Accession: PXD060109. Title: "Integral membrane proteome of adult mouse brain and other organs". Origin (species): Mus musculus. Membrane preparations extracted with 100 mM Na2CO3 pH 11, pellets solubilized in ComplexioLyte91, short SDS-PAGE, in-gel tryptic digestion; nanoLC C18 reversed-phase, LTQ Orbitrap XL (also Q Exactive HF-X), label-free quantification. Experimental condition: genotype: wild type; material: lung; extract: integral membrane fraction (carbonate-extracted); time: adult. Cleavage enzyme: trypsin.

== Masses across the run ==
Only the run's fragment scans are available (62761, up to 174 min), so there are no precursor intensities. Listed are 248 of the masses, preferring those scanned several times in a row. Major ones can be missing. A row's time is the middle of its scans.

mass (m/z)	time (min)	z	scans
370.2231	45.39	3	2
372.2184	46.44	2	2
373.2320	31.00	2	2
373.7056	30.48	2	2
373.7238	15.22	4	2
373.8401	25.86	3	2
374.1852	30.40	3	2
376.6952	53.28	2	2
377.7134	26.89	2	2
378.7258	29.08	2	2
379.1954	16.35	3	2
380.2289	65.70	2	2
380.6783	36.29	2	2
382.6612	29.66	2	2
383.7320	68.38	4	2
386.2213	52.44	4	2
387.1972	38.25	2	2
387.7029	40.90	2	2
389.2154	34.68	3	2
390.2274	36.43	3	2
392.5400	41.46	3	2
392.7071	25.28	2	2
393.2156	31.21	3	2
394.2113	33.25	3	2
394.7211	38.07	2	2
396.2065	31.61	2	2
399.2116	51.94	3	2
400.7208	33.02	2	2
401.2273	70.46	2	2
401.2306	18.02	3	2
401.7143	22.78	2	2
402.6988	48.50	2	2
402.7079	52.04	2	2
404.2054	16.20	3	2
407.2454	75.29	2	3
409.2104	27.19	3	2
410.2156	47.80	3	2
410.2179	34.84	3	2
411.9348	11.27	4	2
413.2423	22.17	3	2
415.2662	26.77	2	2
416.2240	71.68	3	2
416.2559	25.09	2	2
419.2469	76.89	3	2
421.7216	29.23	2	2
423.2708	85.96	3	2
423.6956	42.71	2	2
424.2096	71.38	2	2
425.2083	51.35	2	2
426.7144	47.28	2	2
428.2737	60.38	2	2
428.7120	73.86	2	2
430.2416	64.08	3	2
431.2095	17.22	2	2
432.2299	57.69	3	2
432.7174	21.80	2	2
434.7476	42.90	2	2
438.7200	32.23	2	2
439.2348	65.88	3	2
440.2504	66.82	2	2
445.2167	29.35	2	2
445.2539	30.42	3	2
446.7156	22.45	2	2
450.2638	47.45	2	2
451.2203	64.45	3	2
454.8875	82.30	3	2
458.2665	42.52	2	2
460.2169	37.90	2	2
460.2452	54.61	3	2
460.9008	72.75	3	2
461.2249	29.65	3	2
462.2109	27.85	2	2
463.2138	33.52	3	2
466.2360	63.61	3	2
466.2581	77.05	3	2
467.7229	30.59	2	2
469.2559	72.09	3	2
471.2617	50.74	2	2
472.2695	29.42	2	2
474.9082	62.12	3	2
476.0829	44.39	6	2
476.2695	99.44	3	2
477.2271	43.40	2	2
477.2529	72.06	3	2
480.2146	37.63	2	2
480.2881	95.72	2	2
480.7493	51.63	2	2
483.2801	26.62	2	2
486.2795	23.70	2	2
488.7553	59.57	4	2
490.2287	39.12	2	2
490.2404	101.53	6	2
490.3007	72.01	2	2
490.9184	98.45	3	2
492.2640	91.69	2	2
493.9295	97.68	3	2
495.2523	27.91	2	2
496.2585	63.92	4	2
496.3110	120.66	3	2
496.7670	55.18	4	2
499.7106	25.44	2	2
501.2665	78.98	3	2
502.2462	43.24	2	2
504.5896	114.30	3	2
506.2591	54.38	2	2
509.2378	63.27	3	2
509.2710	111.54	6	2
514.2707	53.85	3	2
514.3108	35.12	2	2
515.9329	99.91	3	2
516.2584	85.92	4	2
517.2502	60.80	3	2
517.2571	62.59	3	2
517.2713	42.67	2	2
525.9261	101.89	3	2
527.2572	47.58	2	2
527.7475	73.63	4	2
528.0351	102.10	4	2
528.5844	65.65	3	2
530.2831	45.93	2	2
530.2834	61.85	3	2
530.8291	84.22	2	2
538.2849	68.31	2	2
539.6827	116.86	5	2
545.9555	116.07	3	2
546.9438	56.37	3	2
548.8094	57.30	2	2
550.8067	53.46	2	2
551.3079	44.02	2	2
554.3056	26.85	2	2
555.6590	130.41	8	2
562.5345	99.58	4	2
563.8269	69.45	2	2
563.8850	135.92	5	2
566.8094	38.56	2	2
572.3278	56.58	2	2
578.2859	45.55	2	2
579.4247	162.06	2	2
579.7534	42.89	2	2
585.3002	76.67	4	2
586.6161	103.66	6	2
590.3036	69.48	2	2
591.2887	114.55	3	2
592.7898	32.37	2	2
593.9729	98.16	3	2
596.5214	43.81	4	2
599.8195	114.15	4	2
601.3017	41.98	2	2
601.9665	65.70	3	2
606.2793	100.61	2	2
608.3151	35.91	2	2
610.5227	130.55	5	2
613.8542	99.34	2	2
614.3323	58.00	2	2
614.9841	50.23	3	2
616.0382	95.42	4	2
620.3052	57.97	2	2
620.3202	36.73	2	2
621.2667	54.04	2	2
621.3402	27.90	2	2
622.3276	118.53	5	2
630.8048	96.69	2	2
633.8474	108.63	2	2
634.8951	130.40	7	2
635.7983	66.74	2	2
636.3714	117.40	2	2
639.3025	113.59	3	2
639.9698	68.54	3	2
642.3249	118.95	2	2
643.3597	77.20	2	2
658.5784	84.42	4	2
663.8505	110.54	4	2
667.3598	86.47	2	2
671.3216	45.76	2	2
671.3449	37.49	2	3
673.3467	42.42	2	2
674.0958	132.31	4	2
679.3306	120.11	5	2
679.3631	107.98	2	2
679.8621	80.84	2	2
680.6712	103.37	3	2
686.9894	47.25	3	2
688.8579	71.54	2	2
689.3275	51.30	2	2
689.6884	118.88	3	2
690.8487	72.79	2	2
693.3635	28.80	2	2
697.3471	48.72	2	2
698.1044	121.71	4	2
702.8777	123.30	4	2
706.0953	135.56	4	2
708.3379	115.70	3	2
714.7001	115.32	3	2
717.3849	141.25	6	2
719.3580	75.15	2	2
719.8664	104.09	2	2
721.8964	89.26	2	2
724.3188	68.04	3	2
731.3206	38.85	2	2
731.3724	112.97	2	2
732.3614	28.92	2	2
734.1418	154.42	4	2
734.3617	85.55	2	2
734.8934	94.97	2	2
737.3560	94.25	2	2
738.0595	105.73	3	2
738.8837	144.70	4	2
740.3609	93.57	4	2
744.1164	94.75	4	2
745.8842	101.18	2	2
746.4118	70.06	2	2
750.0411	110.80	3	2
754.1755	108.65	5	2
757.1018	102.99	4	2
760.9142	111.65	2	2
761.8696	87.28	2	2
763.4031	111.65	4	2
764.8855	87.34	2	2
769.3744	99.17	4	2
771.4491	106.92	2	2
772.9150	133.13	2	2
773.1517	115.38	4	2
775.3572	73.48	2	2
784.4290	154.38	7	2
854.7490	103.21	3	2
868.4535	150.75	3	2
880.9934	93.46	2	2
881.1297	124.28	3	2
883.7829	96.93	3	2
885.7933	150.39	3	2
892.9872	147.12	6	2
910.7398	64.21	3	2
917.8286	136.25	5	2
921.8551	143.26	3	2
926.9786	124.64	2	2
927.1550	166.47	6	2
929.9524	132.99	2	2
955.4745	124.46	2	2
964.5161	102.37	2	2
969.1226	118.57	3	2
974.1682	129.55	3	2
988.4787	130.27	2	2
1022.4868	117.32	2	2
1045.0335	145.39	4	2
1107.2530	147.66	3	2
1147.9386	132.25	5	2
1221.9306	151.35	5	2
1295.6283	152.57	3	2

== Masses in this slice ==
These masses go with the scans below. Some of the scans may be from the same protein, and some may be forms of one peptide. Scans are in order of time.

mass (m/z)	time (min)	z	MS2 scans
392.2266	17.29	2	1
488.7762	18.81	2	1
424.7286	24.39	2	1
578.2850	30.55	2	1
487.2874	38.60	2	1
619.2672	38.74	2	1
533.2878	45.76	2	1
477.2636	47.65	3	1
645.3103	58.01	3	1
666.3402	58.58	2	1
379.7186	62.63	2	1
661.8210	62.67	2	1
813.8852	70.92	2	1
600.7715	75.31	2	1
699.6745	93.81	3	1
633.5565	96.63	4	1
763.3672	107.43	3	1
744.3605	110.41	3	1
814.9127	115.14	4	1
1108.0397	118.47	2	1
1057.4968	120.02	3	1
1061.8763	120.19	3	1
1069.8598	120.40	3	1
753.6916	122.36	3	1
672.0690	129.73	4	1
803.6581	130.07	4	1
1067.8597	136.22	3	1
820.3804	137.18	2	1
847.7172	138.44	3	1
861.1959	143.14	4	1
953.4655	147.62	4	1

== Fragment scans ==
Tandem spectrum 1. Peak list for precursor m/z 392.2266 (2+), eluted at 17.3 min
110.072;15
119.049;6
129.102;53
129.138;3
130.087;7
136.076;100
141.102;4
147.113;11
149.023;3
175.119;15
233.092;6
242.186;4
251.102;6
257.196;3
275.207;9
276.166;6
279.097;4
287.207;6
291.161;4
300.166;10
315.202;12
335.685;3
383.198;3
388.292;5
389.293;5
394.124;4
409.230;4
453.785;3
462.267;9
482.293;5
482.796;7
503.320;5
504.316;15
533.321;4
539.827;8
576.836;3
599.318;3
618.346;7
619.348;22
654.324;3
Fragment ions: y1 (175.119), y2 (276.166), y4 (462.267), y5(2+) (300.166), y6(2+) (335.685), y5-H2O(2+) (291.161), imm(H) (110.072)
Possible identities:
#1 LAHSVTR (99%)
Source protein: Bone morphogenetic protein receptor type-2 (Bmpr2, O35607)

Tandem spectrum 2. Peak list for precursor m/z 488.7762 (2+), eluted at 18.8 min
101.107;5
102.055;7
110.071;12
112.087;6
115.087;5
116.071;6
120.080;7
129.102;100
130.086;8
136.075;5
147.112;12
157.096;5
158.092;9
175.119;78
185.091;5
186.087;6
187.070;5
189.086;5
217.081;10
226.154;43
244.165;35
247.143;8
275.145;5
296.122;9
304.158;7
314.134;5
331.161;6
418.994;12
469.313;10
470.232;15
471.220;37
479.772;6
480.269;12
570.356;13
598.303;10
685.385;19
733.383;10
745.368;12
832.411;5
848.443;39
Fragment ions: y1 (147.112), y2 (244.165), y4 (469.313), y5 (570.356), y6 (685.385), y7 (848.443), b6 (733.383), y1-H2O (129.102), y1-NH3 (130.086), y2-H2O (226.154), a1 (101.107), precursor-H2O(2+) (479.772), precursor-NH3(2+) (480.269), int(DTP-H2O) (296.122), int(DTP) (314.134), imm(Y) (136.075)
Possible identities:
#1 KYDTPKPK (99%)
Source protein: Translocon-associated protein subunit beta (Ssr2, Q9CPW5)

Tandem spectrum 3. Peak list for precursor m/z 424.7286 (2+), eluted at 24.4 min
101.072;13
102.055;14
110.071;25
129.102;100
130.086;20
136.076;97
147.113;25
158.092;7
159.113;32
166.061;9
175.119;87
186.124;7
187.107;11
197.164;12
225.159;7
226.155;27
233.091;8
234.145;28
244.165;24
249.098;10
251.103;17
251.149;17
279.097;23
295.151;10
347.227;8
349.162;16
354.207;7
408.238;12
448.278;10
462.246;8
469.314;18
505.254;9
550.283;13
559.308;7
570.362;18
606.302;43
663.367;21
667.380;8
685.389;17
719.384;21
Compared with scan 2, this peptide measures about 128.10 Da lighter. Recurring here: scan 2's y1, y2, y4, y5 and y6.
Fragment ions: y1 (147.113), y2 (244.165), y4 (469.314), y5 (570.362), y6 (685.389), b2 (279.097), y1-H2O (129.102), y1-NH3 (130.086), y2-H2O (226.155), y6-H2O (667.380), a2 (251.103), imm(Y) (136.076)
Possible identities:
#1 YDTPKPK (99%)
Source protein: Translocon-associated protein subunit beta (Ssr2, Q9CPW5)

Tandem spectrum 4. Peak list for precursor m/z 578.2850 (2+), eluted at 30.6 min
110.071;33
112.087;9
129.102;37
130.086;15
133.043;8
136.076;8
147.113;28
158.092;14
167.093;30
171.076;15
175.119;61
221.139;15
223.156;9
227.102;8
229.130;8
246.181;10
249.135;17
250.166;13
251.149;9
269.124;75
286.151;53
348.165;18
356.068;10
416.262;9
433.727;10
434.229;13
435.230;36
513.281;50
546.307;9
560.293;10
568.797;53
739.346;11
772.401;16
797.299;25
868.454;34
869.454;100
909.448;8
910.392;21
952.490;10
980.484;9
Fragment ions: y1 (147.113), y2 (246.181), b6 (797.299), b7 (910.392), y1-H2O (129.102), y1-NH3 (130.086), a1 (167.093), imm(H) (110.071)
Possible identities:
#1 H[+57.0215]TDQEELVK (15%)
#2 [+57.0215]-HTDQEELVK (10%)
#3 HTD[+57.0215]QEELVK (5%)
The peaks do not settle the modification site.
Source protein: Collagen alpha-3(VI) chain (Col6a3, E9PWQ3), if the peptide is right

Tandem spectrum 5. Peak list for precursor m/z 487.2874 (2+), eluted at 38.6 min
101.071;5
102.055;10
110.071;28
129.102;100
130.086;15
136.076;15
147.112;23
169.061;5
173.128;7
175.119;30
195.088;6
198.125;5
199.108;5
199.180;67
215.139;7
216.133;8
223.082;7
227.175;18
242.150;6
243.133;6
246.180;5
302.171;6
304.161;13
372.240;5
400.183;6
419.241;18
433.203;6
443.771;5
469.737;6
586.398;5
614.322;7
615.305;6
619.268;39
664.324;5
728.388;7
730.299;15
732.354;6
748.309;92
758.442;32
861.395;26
Fragment ions: y1 (147.112), y2 (246.180), y5 (586.398), y7 (758.442), y8(2+) (443.771), b2 (216.133), b6 (615.305), b7 (728.388), y1-H2O (129.102), y1-NH3 (130.086), b2-H2O (198.125), b2-NH3 (199.108)
Possible identities:
#1 SKGDINLVK (99%)
Source protein: Bone morphogenetic protein receptor type-2 (Bmpr2, O35607)
Likely also present: LLEGEEER [z=2] - y1 (175.119), b2 (227.175), y2 (304.161), y3 (433.203), y5 (619.268), y6 (748.309), y7 (861.395)

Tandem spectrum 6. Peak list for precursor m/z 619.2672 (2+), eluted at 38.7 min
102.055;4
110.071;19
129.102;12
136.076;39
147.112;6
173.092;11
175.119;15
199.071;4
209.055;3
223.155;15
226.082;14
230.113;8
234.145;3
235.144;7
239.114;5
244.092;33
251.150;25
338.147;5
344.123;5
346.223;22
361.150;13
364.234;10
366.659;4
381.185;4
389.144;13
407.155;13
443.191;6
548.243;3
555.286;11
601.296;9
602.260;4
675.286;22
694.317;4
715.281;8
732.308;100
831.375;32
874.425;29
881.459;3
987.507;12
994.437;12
Fragment ions: y1 (175.119), y5 (675.286), y5(2+) (338.147), y6 (732.308), y6(2+) (366.659), y7 (831.375), y8 (994.437), b2 (244.092), b3 (407.155), y6-NH3 (715.281), b2-H2O (226.082), b3-H2O (389.144), a1 (102.055), imm(Y) (136.076)
Possible identities:
#1 ENYVGPNC[+57.0215]ER (99%)
Source protein: Laminin subunit alpha-4 (Lama4, P97927)

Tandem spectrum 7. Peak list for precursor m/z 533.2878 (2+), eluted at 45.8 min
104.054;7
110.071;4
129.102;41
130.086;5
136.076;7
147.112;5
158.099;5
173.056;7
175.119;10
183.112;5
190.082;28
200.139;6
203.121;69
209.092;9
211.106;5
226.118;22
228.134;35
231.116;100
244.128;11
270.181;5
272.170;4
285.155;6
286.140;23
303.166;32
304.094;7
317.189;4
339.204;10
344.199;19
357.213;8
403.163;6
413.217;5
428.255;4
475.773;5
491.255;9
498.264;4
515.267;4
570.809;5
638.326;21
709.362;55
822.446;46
Fragment ions: y1 (175.119), y4 (491.255), y5 (638.326), y6 (709.362), y7 (822.446), y8(2+) (475.773), b2 (244.128), b3 (357.213), b2-H2O (226.118), b3-H2O (339.204)
Possible identities:
#1 DKLAFTQSR (99%)
Source protein: Laminin subunit alpha-4 (Lama4, P97927)

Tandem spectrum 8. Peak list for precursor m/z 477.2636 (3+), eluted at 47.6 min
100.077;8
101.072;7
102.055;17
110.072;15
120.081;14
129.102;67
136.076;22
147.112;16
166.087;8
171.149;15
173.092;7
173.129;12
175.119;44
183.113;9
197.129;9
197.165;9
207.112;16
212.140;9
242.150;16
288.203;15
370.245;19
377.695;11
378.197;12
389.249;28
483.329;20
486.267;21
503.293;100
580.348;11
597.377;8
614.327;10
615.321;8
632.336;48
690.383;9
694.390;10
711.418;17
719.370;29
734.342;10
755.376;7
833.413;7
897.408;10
Fragment ions: y1 (175.119), y2 (288.203), y3 (389.249), y4 (503.293), y5 (632.336), y6 (719.370), y7 (833.413), b3 (370.245), b4 (483.329), b5 (597.377), b6 (711.418), y4-NH3 (486.267), y5-H2O (614.327), b5-NH3 (580.348), b6-NH3 (694.390), int(IQ) (242.150), imm(Q) (101.072), imm(E) (102.055)
Possible identities:
#1 KIQINNSENTLR (99%)
Source protein: Laminin subunit alpha-4 (Lama4, P97927)

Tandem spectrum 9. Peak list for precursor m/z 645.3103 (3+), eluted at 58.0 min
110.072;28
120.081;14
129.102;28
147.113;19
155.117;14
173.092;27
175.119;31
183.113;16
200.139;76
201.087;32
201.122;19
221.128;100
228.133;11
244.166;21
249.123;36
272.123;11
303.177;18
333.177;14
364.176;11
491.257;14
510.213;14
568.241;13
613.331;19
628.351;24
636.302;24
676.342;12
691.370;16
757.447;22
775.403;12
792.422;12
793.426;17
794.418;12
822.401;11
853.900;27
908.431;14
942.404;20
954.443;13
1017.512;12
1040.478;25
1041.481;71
Fragment ions: y1 (147.113), y3 (333.177), y7 (757.447), y16(2+) (853.900), b2 (228.133), y1-H2O (129.102), a2 (200.139), imm(H) (110.072)
Possible identities:
#1 NISSEHSM[+15.9949]SSTPLTIGEK (60%)
Source protein: Bone morphogenetic protein receptor type-2 (Bmpr2, O35607), if the peptide is right

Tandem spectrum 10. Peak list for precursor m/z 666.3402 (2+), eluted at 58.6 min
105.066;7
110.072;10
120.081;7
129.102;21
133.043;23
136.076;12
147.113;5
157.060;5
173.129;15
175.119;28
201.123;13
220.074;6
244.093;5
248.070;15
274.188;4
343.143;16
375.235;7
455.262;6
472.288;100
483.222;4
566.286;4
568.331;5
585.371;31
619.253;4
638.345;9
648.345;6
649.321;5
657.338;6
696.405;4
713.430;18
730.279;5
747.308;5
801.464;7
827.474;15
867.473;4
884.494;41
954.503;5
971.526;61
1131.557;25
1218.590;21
Fragment ions: y1 (175.119), y2 (274.188), y3 (375.235), y4 (472.288), y5 (585.371), y6 (713.430), y7 (827.474), y8 (884.494), y9 (971.526), y10 (1131.557), y10(2+) (566.286), y11 (1218.590), b2 (201.123), b6 (619.253), b7 (747.308), y4-NH3 (455.262), y6-NH3 (696.405), y8-NH3 (867.473), y9-NH3 (954.503), b3-H2O (343.143), b7-NH3 (730.279), a2 (173.129), precursor-H2O(2+) (657.338), int(SC[+57.0215]-CO) (220.074), int(SC[+57.0215]) (248.070), imm(C(cam)) (133.043)
Possible identities:
#1 ISC[+57.0215]SGNQLPTVR (99%)
Source protein: Collagen alpha-3(VI) chain (Col6a3, E9PWQ3)

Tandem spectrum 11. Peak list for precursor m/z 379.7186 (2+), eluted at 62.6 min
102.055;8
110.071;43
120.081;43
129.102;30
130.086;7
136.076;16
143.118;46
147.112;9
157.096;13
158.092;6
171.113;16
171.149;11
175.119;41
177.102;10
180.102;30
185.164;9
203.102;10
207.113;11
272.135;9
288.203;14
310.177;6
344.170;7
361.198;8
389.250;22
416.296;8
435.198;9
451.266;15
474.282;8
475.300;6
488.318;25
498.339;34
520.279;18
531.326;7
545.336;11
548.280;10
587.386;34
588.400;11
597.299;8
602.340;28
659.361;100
Fragment ions: y1 (175.119), y2 (361.198), y3 (474.282), y5 (602.340), y6 (659.361), b2 (157.096), y1-NH3 (158.092), y2-NH3 (344.170), a2 (129.102)
Possible identities:
#1 VGGALWR (99%)
Source protein: Laminin subunit alpha-4 (Lama4, P97927)

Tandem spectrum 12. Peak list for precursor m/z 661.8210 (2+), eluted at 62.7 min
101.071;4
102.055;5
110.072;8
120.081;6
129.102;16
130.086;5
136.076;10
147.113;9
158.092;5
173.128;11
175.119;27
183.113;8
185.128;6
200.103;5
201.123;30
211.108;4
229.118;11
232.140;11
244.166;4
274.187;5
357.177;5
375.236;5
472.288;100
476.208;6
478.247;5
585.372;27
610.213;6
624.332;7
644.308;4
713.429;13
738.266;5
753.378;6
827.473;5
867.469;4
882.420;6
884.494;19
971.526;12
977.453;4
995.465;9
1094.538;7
Compared with scan 10, this peptide measures about 9.04 Da lighter. The peaks in common include scan 10's y2, y3, y4, y5, y6, y7, y8 and y9. Moved by the same mass: scan 10's b6 to 610.213, b7 to 738.266.
Fragment ions: y1 (175.119), y2 (274.187), y3 (375.236), y4 (472.288), y5 (585.372), y6 (713.429), y7 (827.473), y8 (884.494), y9 (971.526), b2 (201.123), b6 (610.213), b7 (738.266), y1-NH3 (158.092), y8-NH3 (867.469), b2-H2O (183.113), a2 (173.128), imm(Q) (101.071)
Possible identities:
#1 ISC[+47.9847]SGNQLPTVR (90%)
Source protein: Collagen alpha-3(VI) chain (Col6a3, E9PWQ3)

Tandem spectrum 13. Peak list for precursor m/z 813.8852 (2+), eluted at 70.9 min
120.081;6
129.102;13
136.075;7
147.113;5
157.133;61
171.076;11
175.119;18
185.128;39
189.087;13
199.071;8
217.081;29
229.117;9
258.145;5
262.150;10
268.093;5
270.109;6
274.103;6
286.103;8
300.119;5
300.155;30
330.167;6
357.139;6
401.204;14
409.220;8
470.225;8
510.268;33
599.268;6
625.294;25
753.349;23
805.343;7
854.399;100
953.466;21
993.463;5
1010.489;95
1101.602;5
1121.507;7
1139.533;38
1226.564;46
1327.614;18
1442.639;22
Fragment ions: y1 (175.119), y2 (262.150), y3 (409.220), y4 (510.268), y5 (625.294), y6 (753.349), y7 (854.399), y8 (953.466), y9 (1010.489), y10 (1139.533), y11 (1226.564), y12 (1327.614), y13 (1442.639), b2 (185.128), b3 (300.155), b4 (401.204), y9-NH3 (993.463), b5-H2O (470.225), b6-H2O (599.268), a2 (157.133), int(TS-H2O) (171.076), int(TS) (189.087), int(DT-H2O) (199.071), int(DT) (217.081), int(LD) (229.117), int(GVT) (258.145), int(SEG) (274.103), int(LDT) (330.167), imm(F) (120.081)
Possible identities:
#1 ALDTSEGVTQDTFSR (99%)
Source protein: Collagen alpha-3(VI) chain (Col6a3, E9PWQ3)

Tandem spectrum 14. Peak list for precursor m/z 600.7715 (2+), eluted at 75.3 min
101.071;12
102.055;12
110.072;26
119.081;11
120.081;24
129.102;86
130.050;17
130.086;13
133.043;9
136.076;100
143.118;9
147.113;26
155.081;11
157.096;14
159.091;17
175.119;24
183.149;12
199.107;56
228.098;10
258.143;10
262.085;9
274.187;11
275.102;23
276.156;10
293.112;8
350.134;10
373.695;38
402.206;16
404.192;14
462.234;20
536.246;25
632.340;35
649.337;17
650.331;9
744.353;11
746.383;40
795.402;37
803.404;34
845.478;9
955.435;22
Fragment ions: y1 (147.113), y2 (276.156), y3 (462.234), y5 (632.340), y6 (795.402), y7 (955.435), y1-H2O (129.102), y1-NH3 (130.086), y2-H2O (258.143), b3-H2O (228.098), imm(E) (102.055), imm(C(cam)) (133.043), imm(Y) (136.076), imm(W) (159.091)
Possible identities:
#1 GSTC[+57.0215]YGLWEK (99%)
Source protein: Bone morphogenetic protein receptor type-2 (Bmpr2, O35607)

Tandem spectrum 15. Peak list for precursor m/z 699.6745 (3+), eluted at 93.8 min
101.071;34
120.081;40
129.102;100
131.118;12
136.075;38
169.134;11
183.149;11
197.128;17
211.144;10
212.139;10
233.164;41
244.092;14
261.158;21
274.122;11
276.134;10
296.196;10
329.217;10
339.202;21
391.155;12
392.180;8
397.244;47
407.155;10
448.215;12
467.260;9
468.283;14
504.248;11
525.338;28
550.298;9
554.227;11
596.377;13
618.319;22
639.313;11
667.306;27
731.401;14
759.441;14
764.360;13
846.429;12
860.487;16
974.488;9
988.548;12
Fragment ions: y4 (448.215), y6 (618.319), y7 (731.401), y8 (846.429), y9 (974.488), b2 (274.122), int(KDPY) (504.248), imm(Q) (101.071), imm(F) (120.081), imm(Y) (136.075)
Possible identities:
#1 LC[+57.0215]AFKDPYQQDLGIGESR (90%)
Source protein: Bone morphogenetic protein receptor type-2 (Bmpr2, O35607)

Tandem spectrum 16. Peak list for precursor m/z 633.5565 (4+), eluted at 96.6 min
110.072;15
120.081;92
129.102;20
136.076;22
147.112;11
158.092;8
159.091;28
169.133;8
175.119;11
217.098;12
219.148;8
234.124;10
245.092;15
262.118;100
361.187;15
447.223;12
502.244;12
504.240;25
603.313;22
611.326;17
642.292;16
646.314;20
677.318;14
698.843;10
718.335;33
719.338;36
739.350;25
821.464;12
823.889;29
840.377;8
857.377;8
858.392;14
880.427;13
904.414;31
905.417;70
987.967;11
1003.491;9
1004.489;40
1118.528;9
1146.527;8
Fragment ions: y1 (175.119), y5 (447.223), y7 (677.318), y11 (1146.527), y12(2+) (642.292), y13(2+) (698.843), y15(2+) (823.889), y16(2+) (880.427), y19(2+) (987.967), b22(3+) (719.338), y1-NH3 (158.092), b13-NH3 (1118.528), imm(H) (110.072), imm(F) (120.081), imm(Y) (136.076)
Possible identities:
#1 GGSGLNAGSALSYIHANHFTEAGGSR (90%)
Source protein: Collagen alpha-3(VI) chain (Col6a3, E9PWQ3)
Likely also present: FNVWDVGGQDK [z=2] - y1 (147.112), b2 (262.118), b3 (361.187), y5 (504.240), y7 (718.335), y8 (904.414)

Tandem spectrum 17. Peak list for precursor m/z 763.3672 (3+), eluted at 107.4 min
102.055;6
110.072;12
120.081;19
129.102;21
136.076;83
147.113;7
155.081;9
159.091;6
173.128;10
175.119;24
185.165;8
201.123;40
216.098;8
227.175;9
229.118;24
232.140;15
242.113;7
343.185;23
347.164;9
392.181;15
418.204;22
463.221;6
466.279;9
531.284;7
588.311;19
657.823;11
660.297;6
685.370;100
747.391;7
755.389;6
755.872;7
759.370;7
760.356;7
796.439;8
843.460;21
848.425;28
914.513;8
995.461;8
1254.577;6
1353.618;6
Fragment ions: y1 (175.119), y2 (347.164), y3 (418.204), y4 (531.284), y5 (588.311), y6 (685.370), y6(2+) (343.185), y7 (848.425), y8 (995.461), y11 (1254.577), b2 (229.118), b3 (392.181), b4 (463.221), b6-H2O (660.297), b7-H2O (759.370), b7-NH3 (760.356), a2 (201.123), int(PG) (155.081), int(NT) (216.098), imm(Y) (136.076)
Possible identities:
#1 DLYANTVLSGGTTM[+15.9949]YPGIAD[+57.0215]R (35%)
#2 DLYANTVLSGGTTM[+15.9949]YPGLAD[+57.0215]R (35%)
The sequence fits with Ile and with Leu.
Source protein: Actin, cytoplasmic 2 (Actg1, P63260) (or a close relative), if the peptide is right

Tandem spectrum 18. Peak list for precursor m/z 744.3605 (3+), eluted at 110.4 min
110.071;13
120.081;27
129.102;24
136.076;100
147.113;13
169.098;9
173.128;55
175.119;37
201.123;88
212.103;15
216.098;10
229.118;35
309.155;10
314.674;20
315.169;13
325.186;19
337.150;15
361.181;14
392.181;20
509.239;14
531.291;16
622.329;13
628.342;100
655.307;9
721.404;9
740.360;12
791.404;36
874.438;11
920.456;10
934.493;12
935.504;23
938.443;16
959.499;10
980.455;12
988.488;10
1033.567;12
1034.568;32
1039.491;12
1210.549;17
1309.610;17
Fragment ions: y1 (175.119), y3 (361.181), y5 (531.291), y6 (628.342), y6(2+) (314.674), y7 (791.404), y8 (938.443), y9 (1039.491), y18(2+) (920.456), b2 (229.118), b3 (392.181), y8-CH4SO (874.438), b9-H2O (959.499), a2 (201.123), int(NT) (216.098), int(NTV) (315.169), imm(Y) (136.076)
Possible identities:
#1 DLYANTVLSGGTTM[+15.9949]YPGIADR (45%)
#2 DLYANTVLSGGTTM[+15.9949]YPGLADR (45%)
The sequence fits with Ile and with Leu.
Source protein: Actin, cytoplasmic 2 (Actg1, P63260) (or a close relative)

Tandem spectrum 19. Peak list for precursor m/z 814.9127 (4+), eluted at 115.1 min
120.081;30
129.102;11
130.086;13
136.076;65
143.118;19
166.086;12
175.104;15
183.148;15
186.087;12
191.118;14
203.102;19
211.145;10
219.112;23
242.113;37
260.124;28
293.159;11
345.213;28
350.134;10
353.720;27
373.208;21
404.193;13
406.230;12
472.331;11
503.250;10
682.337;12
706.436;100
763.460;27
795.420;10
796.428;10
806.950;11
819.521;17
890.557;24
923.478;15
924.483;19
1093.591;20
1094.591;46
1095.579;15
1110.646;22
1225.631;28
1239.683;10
Fragment ions: y6 (706.436), y6(2+) (353.720), y7 (819.521), y8 (890.557), y10 (1110.646), y11 (1239.683), y14(2+) (806.950), b2 (203.102), b3 (260.124), b4 (373.208), y19-NH3(2+) (1095.579), b3-H2O (242.113), a4 (345.213), int(PI-CO) (183.148), int(PI) (211.145), int(YEG) (350.134), int(PIYE) (503.250), imm(Y) (136.076)
Possible identities:
#1 TTGIVM[+15.9949]DSGDGVTH[+57.0215]TVPIYEGYALPHAILR (25%)
#2 TTGIVM[+15.9949]D[+57.0215]SGDGVTHTVPIYEGYALPHAILR (5%)
#3 TTGIVM[+15.9949]DSGD[+57.0215]GVTHTVPIYEGYALPHAILR (5%)
The peaks do not settle the modification site.
Source protein: Actin, cytoplasmic 2 (Actg1, P63260) (or a close relative), if the peptide is right

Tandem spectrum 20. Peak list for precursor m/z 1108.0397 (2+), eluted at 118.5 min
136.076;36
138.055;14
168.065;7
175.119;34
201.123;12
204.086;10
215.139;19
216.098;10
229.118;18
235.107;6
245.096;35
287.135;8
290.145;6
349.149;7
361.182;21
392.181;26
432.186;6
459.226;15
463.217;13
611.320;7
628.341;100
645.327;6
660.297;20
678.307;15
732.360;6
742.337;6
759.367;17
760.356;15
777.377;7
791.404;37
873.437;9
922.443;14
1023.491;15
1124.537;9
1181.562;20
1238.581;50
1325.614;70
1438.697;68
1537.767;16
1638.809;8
Fragment ions: y1 (175.119), y2 (290.145), y3 (361.182), y6 (628.341), y7 (791.404), y8 (922.443), y9 (1023.491), y10 (1124.537), y11 (1181.562), y12 (1238.581), y13 (1325.614), y14 (1438.697), y15 (1537.767), y16 (1638.809), b2 (229.118), b3 (392.181), b4 (463.217), b6 (678.307), b7 (777.377), y6-NH3 (611.320), b6-H2O (660.297), b7-H2O (759.367), b7-NH3 (760.356), b8-NH3 (873.437), a2 (201.123), int(NT) (216.098), int(YA) (235.107), int(ANT) (287.135), int(YAN) (349.149), imm(Y) (136.076)
Possible identities:
#1 DLYANTVLSGGTTMYPGIADR (50%)
#2 DLYANTVLSGGTTMYPGLADR (50%)
The sequence fits with Ile and with Leu.
Source protein: Actin, cytoplasmic 2 (Actg1, P63260) (or a close relative)

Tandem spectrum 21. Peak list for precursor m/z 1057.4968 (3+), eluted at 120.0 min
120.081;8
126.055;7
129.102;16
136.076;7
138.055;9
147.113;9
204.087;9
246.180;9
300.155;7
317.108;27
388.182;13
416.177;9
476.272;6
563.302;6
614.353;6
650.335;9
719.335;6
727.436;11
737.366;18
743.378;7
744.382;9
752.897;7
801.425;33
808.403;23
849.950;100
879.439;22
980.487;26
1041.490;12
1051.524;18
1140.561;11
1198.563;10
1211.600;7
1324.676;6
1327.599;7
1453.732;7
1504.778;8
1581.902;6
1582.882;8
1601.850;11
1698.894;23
Fragment ions: y1 (147.113), y4 (476.272), y5 (563.302), y6 (650.335), y7 (737.366), y8 (808.403), y9 (879.439), y10 (980.487), y11 (1051.524), y12 (1198.563), y13 (1327.599), b5 (614.353), b6 (727.436), b8 (1041.490), b9 (1140.561), b10 (1211.600), b11 (1324.676), y1-H2O (129.102), y14-H2O(2+) (719.335), int(ALD) (300.155), imm(F) (120.081), imm(Y) (136.076)
Possible identities:
#1 DIKEKLC[+47.9847]YVALDFEQEM[+15.9949]ATAASSSSLEK (85%)
Source protein: Actin, cytoplasmic 2 (Actg1, P63260) (or a close relative)

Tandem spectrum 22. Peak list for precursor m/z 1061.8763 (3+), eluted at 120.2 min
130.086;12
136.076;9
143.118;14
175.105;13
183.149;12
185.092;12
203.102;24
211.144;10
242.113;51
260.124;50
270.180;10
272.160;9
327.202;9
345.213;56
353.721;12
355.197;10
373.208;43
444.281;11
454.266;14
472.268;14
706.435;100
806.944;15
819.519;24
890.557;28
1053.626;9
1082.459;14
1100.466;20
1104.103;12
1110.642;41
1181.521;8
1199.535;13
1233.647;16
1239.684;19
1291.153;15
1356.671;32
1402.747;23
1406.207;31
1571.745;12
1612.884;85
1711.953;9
Fragment ions: y6 (706.435), y6(2+) (353.721), y7 (819.519), y8 (890.557), y9 (1053.626), y10 (1110.642), y11 (1239.684), y12 (1402.747), y14 (1612.884), y14(2+) (806.944), y15 (1711.953), y20(2+) (1104.103), y23(2+) (1233.647), y24(2+) (1291.153), y26(2+) (1406.207), b2 (203.102), b3 (260.124), b4 (373.208), b16 (1571.745), b2-H2O (185.092), b3-H2O (242.113), b4-H2O (355.197), b5-H2O (454.266), a4 (345.213), int(PI-CO) (183.149), int(PI) (211.144), int(GIV) (270.180), int(TGI) (272.160), imm(Y) (136.076)
Possible identities:
#1 TTGIVMDSGDGVTHTVPIYEGYALPHAILR (99%)
Source protein: Actin, cytoplasmic 2 (Actg1, P63260) (or a close relative)

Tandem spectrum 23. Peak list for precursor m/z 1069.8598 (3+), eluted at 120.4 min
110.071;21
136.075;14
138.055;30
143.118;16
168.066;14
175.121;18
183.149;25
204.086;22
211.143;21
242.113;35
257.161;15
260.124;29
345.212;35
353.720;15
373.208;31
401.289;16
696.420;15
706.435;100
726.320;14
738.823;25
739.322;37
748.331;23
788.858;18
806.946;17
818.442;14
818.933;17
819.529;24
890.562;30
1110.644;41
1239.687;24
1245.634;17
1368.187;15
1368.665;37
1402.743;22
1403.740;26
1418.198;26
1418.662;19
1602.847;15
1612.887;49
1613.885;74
Fragment ions: y1 (175.121), y3 (401.289), y6 (706.435), y6(2+) (353.720), y7 (819.529), y8 (890.562), y10 (1110.644), y11 (1239.687), y12 (1402.743), y14 (1612.887), y14(2+) (806.946), y23(2+) (1245.634), y25(2+) (1368.665), y26(2+) (1418.198), b3 (260.124), b4 (373.208), y6-NH3(2+) (345.212), b3-H2O (242.113), int(PI-CO) (183.149), int(PI) (211.143), imm(H) (110.071), imm(Y) (136.075), y12 iso1 (1403.740), y14 iso1 (1613.885)
Possible identities:
#1 TTGIVMDSGDGVTHTVPIYEGYALPHAILR + an aluminium ion in place of three protons (+23.958 Da) (site open) (40%)
Source protein: Actin, cytoplasmic 2 (Actg1, P63260) (or a close relative), if the peptide is right

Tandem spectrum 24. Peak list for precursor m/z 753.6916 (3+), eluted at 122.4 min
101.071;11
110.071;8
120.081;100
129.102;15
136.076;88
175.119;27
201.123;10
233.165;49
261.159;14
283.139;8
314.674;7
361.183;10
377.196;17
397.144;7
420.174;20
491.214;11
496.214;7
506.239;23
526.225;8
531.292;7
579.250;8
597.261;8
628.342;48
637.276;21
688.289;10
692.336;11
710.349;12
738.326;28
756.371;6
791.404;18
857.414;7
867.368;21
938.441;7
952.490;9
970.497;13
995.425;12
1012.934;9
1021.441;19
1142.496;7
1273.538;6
Fragment ions: y1 (175.119), y3 (361.183), y5 (531.292), y6 (628.342), y6(2+) (314.674), y7 (791.404), y8 (938.441), b3 (420.174), b4 (491.214), b6-H2O (688.289), imm(Y) (136.076)
Possible identities:
#1 [+27.9949]-DLYANTVLSGGTTM[+15.9949]YPGIADR (20%)
#2 [+27.9949]-DLYANTVLSGGTTM[+15.9949]YPGLADR (20%)
The sequence fits with Ile and with Leu.
Source protein: Actin, cytoplasmic 2 (Actg1, P63260) (or a close relative), if the peptide is right

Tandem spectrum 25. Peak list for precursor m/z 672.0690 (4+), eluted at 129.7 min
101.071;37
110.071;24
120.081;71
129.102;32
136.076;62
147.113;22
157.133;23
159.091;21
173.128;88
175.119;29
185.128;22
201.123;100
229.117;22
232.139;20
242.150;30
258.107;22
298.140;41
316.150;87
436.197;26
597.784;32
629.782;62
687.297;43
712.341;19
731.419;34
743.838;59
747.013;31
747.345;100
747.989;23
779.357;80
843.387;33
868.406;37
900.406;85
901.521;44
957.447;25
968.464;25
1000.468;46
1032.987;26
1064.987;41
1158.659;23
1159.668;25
Fragment ions: y1 (175.119), y3 (436.197), y10(2+) (629.782), y11(2+) (687.297), y12(2+) (743.838), y13(2+) (779.357), y14(2+) (843.387), y15(2+) (900.406), y17(2+) (1000.468), y18(2+) (1064.987), b2 (201.123), b3 (316.150), y10-CH4SO(2+) (597.784), y15-CH4SO(2+) (868.406), y17-CH4SO(2+) (968.464), y18-CH4SO(2+) (1032.987), b3-H2O (298.140), a2 (173.128), int(AL-CO) (157.133), int(AL) (185.128), int(DL) (229.117), int(LQ) (242.150), int(QE) (258.107), imm(Q) (101.071), imm(H) (110.071)
Possible identities:
#1 LSDLQESINQALDHVRDAEDM[+15.9949]NR (99%)
Source protein: Laminin subunit alpha-4 (Lama4, P97927)

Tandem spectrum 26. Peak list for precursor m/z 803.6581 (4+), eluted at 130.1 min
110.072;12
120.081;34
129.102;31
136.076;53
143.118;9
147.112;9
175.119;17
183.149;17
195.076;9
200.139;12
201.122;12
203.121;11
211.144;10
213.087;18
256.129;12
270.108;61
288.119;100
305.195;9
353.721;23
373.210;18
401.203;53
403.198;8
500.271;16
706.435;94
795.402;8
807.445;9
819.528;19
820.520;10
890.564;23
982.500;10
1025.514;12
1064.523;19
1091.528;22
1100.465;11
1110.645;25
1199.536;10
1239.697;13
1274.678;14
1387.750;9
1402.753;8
Fragment ions: y1 (175.119), y5(2+) (305.195), y6 (706.435), y6(2+) (353.721), y7 (819.528), y8 (890.564), y10 (1110.645), y11 (1239.697), y12 (1402.753), b3 (288.119), b4 (401.203), b5 (500.271), b2-H2O (213.087), b3-H2O (270.108), a4 (373.210), int(PI-CO) (183.149), int(VT) (201.122), int(PI) (211.144), imm(H) (110.072), imm(Y) (136.076)
Possible identities:
#1 [+27.9949]-TTGIVMDSGDGVTHTVPIYEGYALPHAILR (40%)
Source protein: Actin, cytoplasmic 2 (Actg1, P63260) (or a close relative), if the peptide is right

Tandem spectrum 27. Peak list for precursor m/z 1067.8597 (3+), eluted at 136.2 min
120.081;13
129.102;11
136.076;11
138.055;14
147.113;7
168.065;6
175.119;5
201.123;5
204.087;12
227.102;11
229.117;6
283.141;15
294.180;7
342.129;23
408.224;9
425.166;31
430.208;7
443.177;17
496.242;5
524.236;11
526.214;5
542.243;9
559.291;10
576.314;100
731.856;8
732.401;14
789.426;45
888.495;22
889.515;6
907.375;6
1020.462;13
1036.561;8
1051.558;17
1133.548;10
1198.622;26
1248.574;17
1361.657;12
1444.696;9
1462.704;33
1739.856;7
Fragment ions: y1 (147.113), y2 (294.180), y3 (408.224), y5 (576.314), y7 (732.401), y8 (789.426), y9 (888.495), y10 (1051.558), y11 (1198.622), y16 (1739.856), b9 (907.375), b10 (1020.462), b11 (1133.548), b12 (1248.574), b13 (1361.657), b14 (1462.704), b14(2+) (731.856), y1-H2O (129.102), y5-NH3 (559.291), b14-H2O (1444.696), int(SL) (201.123), int(PE) (227.102), int(LD) (229.117), int(PAN) (283.141), int(PED) (342.129), int(PANF) (430.208), int(TPED) (443.177), int(PEDTV) (542.243), imm(F) (120.081), imm(Y) (136.076)
Possible identities:
#1 KGEFAGDDSLLDLTPEDTVFYVGGVPANFK (99%)
Source protein: Laminin subunit alpha-4 (Lama4, P97927)

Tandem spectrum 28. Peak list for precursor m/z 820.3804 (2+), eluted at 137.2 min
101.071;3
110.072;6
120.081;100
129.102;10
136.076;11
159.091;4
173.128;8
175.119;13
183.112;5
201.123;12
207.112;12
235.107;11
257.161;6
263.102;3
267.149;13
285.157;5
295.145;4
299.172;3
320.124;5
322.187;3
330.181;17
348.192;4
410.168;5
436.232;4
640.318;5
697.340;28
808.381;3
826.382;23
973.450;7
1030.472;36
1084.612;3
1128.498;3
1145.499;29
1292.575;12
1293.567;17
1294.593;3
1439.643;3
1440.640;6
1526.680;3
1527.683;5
Fragment ions: y1 (175.119), y2 (322.187), y3 (436.232), y5 (640.318), y6 (697.340), y7 (826.382), y8 (973.450), y9 (1030.472), y10 (1145.499), y11 (1292.575), y12 (1439.643), y13 (1526.680), b2 (201.123), b3 (348.192), b2-H2O (183.112), b3-H2O (330.181), a2 (173.128), int(SF-CO) (207.112), int(SF) (235.107), int(FD) (263.102), int(FF-CO) (267.149), int(FF) (295.145), int(FDG) (320.124), int(FFD) (410.168), imm(F) (120.081), y13 iso1 (1527.683)
Possible identities:
#1 ISFFDGFEGGFNFR (99%)
Source protein: Laminin subunit alpha-4 (Lama4, P97927)

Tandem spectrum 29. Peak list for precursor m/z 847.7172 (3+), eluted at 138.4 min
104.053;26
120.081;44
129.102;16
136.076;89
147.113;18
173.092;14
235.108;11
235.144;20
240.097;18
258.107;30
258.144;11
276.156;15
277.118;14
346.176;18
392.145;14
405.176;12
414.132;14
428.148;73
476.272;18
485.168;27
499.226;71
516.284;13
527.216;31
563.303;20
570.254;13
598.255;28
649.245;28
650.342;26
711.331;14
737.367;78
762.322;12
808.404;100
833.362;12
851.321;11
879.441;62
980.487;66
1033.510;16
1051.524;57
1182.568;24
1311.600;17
Compared with scan 21, this peptide measures about 629.34 Da lighter. Shared peaks include scan 21's y1, y4, y5, y7, y8, y9, y10 and y11.
Fragment ions: y1 (147.113), y2 (276.156), y4 (476.272), y5 (563.303), y7 (737.367), y8 (808.404), y9 (879.441), y10 (980.487), y11 (1051.524), y12 (1182.568), y13 (1311.600), b3 (428.148), b4 (527.216), b5 (598.255), b6 (711.331), y1-H2O (129.102), y2-H2O (258.144), y11-H2O (1033.510), a5 (570.254), int(AT) (173.092), int(EQ-H2O) (240.097), int(EQ) (258.107), int(FE) (277.118), int(DFE) (392.145), int(FEQ) (405.176), int(C[+47.9847]YV) (414.132), int(C[+47.9847]YVA) (485.168), imm(M) (104.053), imm(F) (120.081), imm(Y) (136.076)
Possible identities:
#1 LC[+47.9847]YVALDFEQEMATAASSSSLEK (85%)
Source protein: Actin, cytoplasmic 2 (Actg1, P63260) (or a close relative)

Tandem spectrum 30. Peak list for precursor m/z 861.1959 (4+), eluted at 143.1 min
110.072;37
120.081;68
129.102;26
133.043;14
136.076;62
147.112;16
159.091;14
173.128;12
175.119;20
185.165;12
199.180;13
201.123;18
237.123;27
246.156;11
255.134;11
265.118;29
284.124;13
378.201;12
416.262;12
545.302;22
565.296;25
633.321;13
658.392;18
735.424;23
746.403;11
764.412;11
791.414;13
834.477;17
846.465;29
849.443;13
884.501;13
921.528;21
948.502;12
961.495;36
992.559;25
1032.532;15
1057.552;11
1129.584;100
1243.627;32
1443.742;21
Fragment ions: y1 (175.119), y2 (246.156), y4 (416.262), y5 (545.302), y6 (658.392), y8 (846.465), y9 (961.495), y10 (1032.532), y11 (1129.584), y11(2+) (565.296), y12 (1243.627), y14 (1443.742), b2 (265.118), b3 (378.201), b7 (764.412), b6-H2O (633.321), b7-H2O (746.403), a2 (237.123), int(SL-CO) (173.128), int(SL) (201.123), int(PAD) (284.124), imm(C(cam)) (133.043), imm(Y) (136.076)
Possible identities:
#1 TYITTALGGIC[+57.0215]GIIGSAYSVSLNPADSTLEAVAR (90%)
Source protein: a variant or close relative of NADH dehydrogenase [ubiquinone] 1 alpha subcomplex subunit 11 (Ndufa11, Q9D8B4)

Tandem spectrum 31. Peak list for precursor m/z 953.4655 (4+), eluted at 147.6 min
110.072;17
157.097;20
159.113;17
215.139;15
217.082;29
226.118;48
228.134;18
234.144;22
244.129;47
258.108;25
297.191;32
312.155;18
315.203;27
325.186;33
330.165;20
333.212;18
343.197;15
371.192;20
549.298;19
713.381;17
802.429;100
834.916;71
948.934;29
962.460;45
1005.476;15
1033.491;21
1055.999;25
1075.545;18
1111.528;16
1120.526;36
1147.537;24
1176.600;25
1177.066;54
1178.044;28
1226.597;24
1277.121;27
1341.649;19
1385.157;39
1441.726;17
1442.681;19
Fragment ions: y2 (234.144), y3 (333.212), y8 (802.429), y9 (962.460), y10 (1075.545), y11 (1176.600), y13 (1442.681), y17(2+) (948.934), y18(2+) (1005.476), y19(2+) (1055.999), y20(2+) (1120.526), y21(2+) (1177.066), y22(2+) (1226.597), y23(2+) (1277.121), y24(2+) (1341.649), y25(2+) (1385.157), y28(3+) (1033.491), b2 (157.097), b3 (244.129), b4 (343.197), b7 (713.381), y3-H2O (315.203), b3-H2O (226.118), b4-H2O (325.186), int(TL) (215.139), int(SE) (217.082), int(VQ) (228.134), int(QE) (258.108), int(ELS-H2O) (312.155), int(ELS) (330.165), int(QEL) (371.192), imm(H) (110.072)
Possible identities:
#1 VGSVQELSELSETVLETLHDAMHETLC[+57.0215]PGVTDVSK (99%)
Source protein: Collagen alpha-3(VI) chain (Col6a3, E9PWQ3)

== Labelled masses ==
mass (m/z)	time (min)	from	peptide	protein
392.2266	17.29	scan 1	LAHSVTR	Bmpr2
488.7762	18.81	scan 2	KYDTPKPK	Ssr2
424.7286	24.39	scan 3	YDTPKPK	Ssr2
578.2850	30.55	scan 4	H[+57.0215]TDQEELVK (only a guess)	Col6a3, if the peptide is right
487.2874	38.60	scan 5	SKGDINLVK	Bmpr2
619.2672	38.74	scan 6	ENYVGPNC[+57.0215]ER	Lama4
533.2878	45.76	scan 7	DKLAFTQSR	Lama4
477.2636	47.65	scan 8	KIQINNSENTLR	Lama4
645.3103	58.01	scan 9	NISSEHSM[+15.9949]SSTPLTIGEK (uncertain)	Bmpr2, if the peptide is right
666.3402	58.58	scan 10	ISC[+57.0215]SGNQLPTVR	Col6a3
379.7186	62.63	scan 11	VGGALWR	Lama4
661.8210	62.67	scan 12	ISC[+47.9847]SGNQLPTVR	Col6a3
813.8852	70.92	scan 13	ALDTSEGVTQDTFSR	Col6a3
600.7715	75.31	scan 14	GSTC[+57.0215]YGLWEK	Bmpr2
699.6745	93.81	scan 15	LC[+57.0215]AFKDPYQQDLGIGESR	Bmpr2
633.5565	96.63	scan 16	GGSGLNAGSALSYIHANHFTEAGGSR	Col6a3
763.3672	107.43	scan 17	DLYANTVLSGGTTM[+15.9949]YPGIAD[+57.0215]R (only a guess)	Actg1 (or a close relative), if the peptide is right
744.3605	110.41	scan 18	DLYANTVLSGGTTM[+15.9949]YPGIADR (I or L uncertain)	Actg1 (or a close relative)
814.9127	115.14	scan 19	TTGIVM[+15.9949]DSGDGVTH[+57.0215]TVPIYEGYALPHAILR (only a guess)	Actg1 (or a close relative), if the peptide is right
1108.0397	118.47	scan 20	DLYANTVLSGGTTMYPGIADR (I or L uncertain)	Actg1 (or a close relative)
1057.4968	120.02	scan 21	DIKEKLC[+47.9847]YVALDFEQEM[+15.9949]ATAASSSSLEK	Actg1 (or a close relative)
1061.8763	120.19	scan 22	TTGIVMDSGDGVTHTVPIYEGYALPHAILR	Actg1 (or a close relative)
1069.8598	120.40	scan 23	TTGIVMDSGDGVTHTVPIYEGYALPHAILR, carrying an aluminium ion in place of three protons (+23.958 Da) at an undetermined site (only a guess)	Actg1 (or a close relative), if the peptide is right
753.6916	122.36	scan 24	[+27.9949]-DLYANTVLSGGTTM[+15.9949]YPGIADR (only a guess)	Actg1 (or a close relative), if the peptide is right
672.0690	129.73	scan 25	LSDLQESINQALDHVRDAEDM[+15.9949]NR	Lama4
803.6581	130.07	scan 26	[+27.9949]-TTGIVMDSGDGVTHTVPIYEGYALPHAILR (only a guess)	Actg1 (or a close relative), if the peptide is right
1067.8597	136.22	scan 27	KGEFAGDDSLLDLTPEDTVFYVGGVPANFK	Lama4
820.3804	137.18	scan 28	ISFFDGFEGGFNFR	Lama4
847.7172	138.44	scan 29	LC[+47.9847]YVALDFEQEMATAASSSSLEK	Actg1 (or a close relative)
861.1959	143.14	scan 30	TYITTALGGIC[+57.0215]GIIGSAYSVSLNPADSTLEAVAR	a variant or close relative of Ndufa11
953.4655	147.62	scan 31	VGSVQELSELSETVLETLHDAMHETLC[+57.0215]PGVTDVSK	Col6a3

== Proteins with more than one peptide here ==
- Scans 1, 5, 14 and 15: 4 peptides of Bone morphogenetic protein receptor type-2 (Bmpr2, O35607). These scans cover residues 33-50, 63-81 and 304-310 of its 1038 residues. Scan 9 may belong here too.
- Scans 2 and 3: 2 peptides of Translocon-associated protein subunit beta (Ssr2, Q9CPW5). These scans cover residues 174-181 of its 183 residues.
- Scans 6, 7, 8, 11, 25, 27 and 28: 7 peptides of Laminin subunit alpha-4 (Lama4, P97927). These scans cover residues 159-168, 329-340, 478-500, 691-697, 958-987, 1033-1041 and 1246-1259 of its 1816 residues.
- Scans 10, 12, 13, 16 and 31: 4 peptides of Collagen alpha-3(VI) chain (Col6a3, E9PWQ3). These scans cover residues 712-737, 1796-1830, 1872-1883 and 2403-2417 of its 3284 residues. Scan 4 may belong here too.
- Scans 18, 20, 21, 22 and 29: 4 peptides of Actin, cytoplasmic 2 (Actg1, P63260). These scans cover residues 148-177, 211-238 and 292-312 of its 375 residues. Each could also come from a close relative. Scans 17, 19, 23, 24 and 26 may belong here too.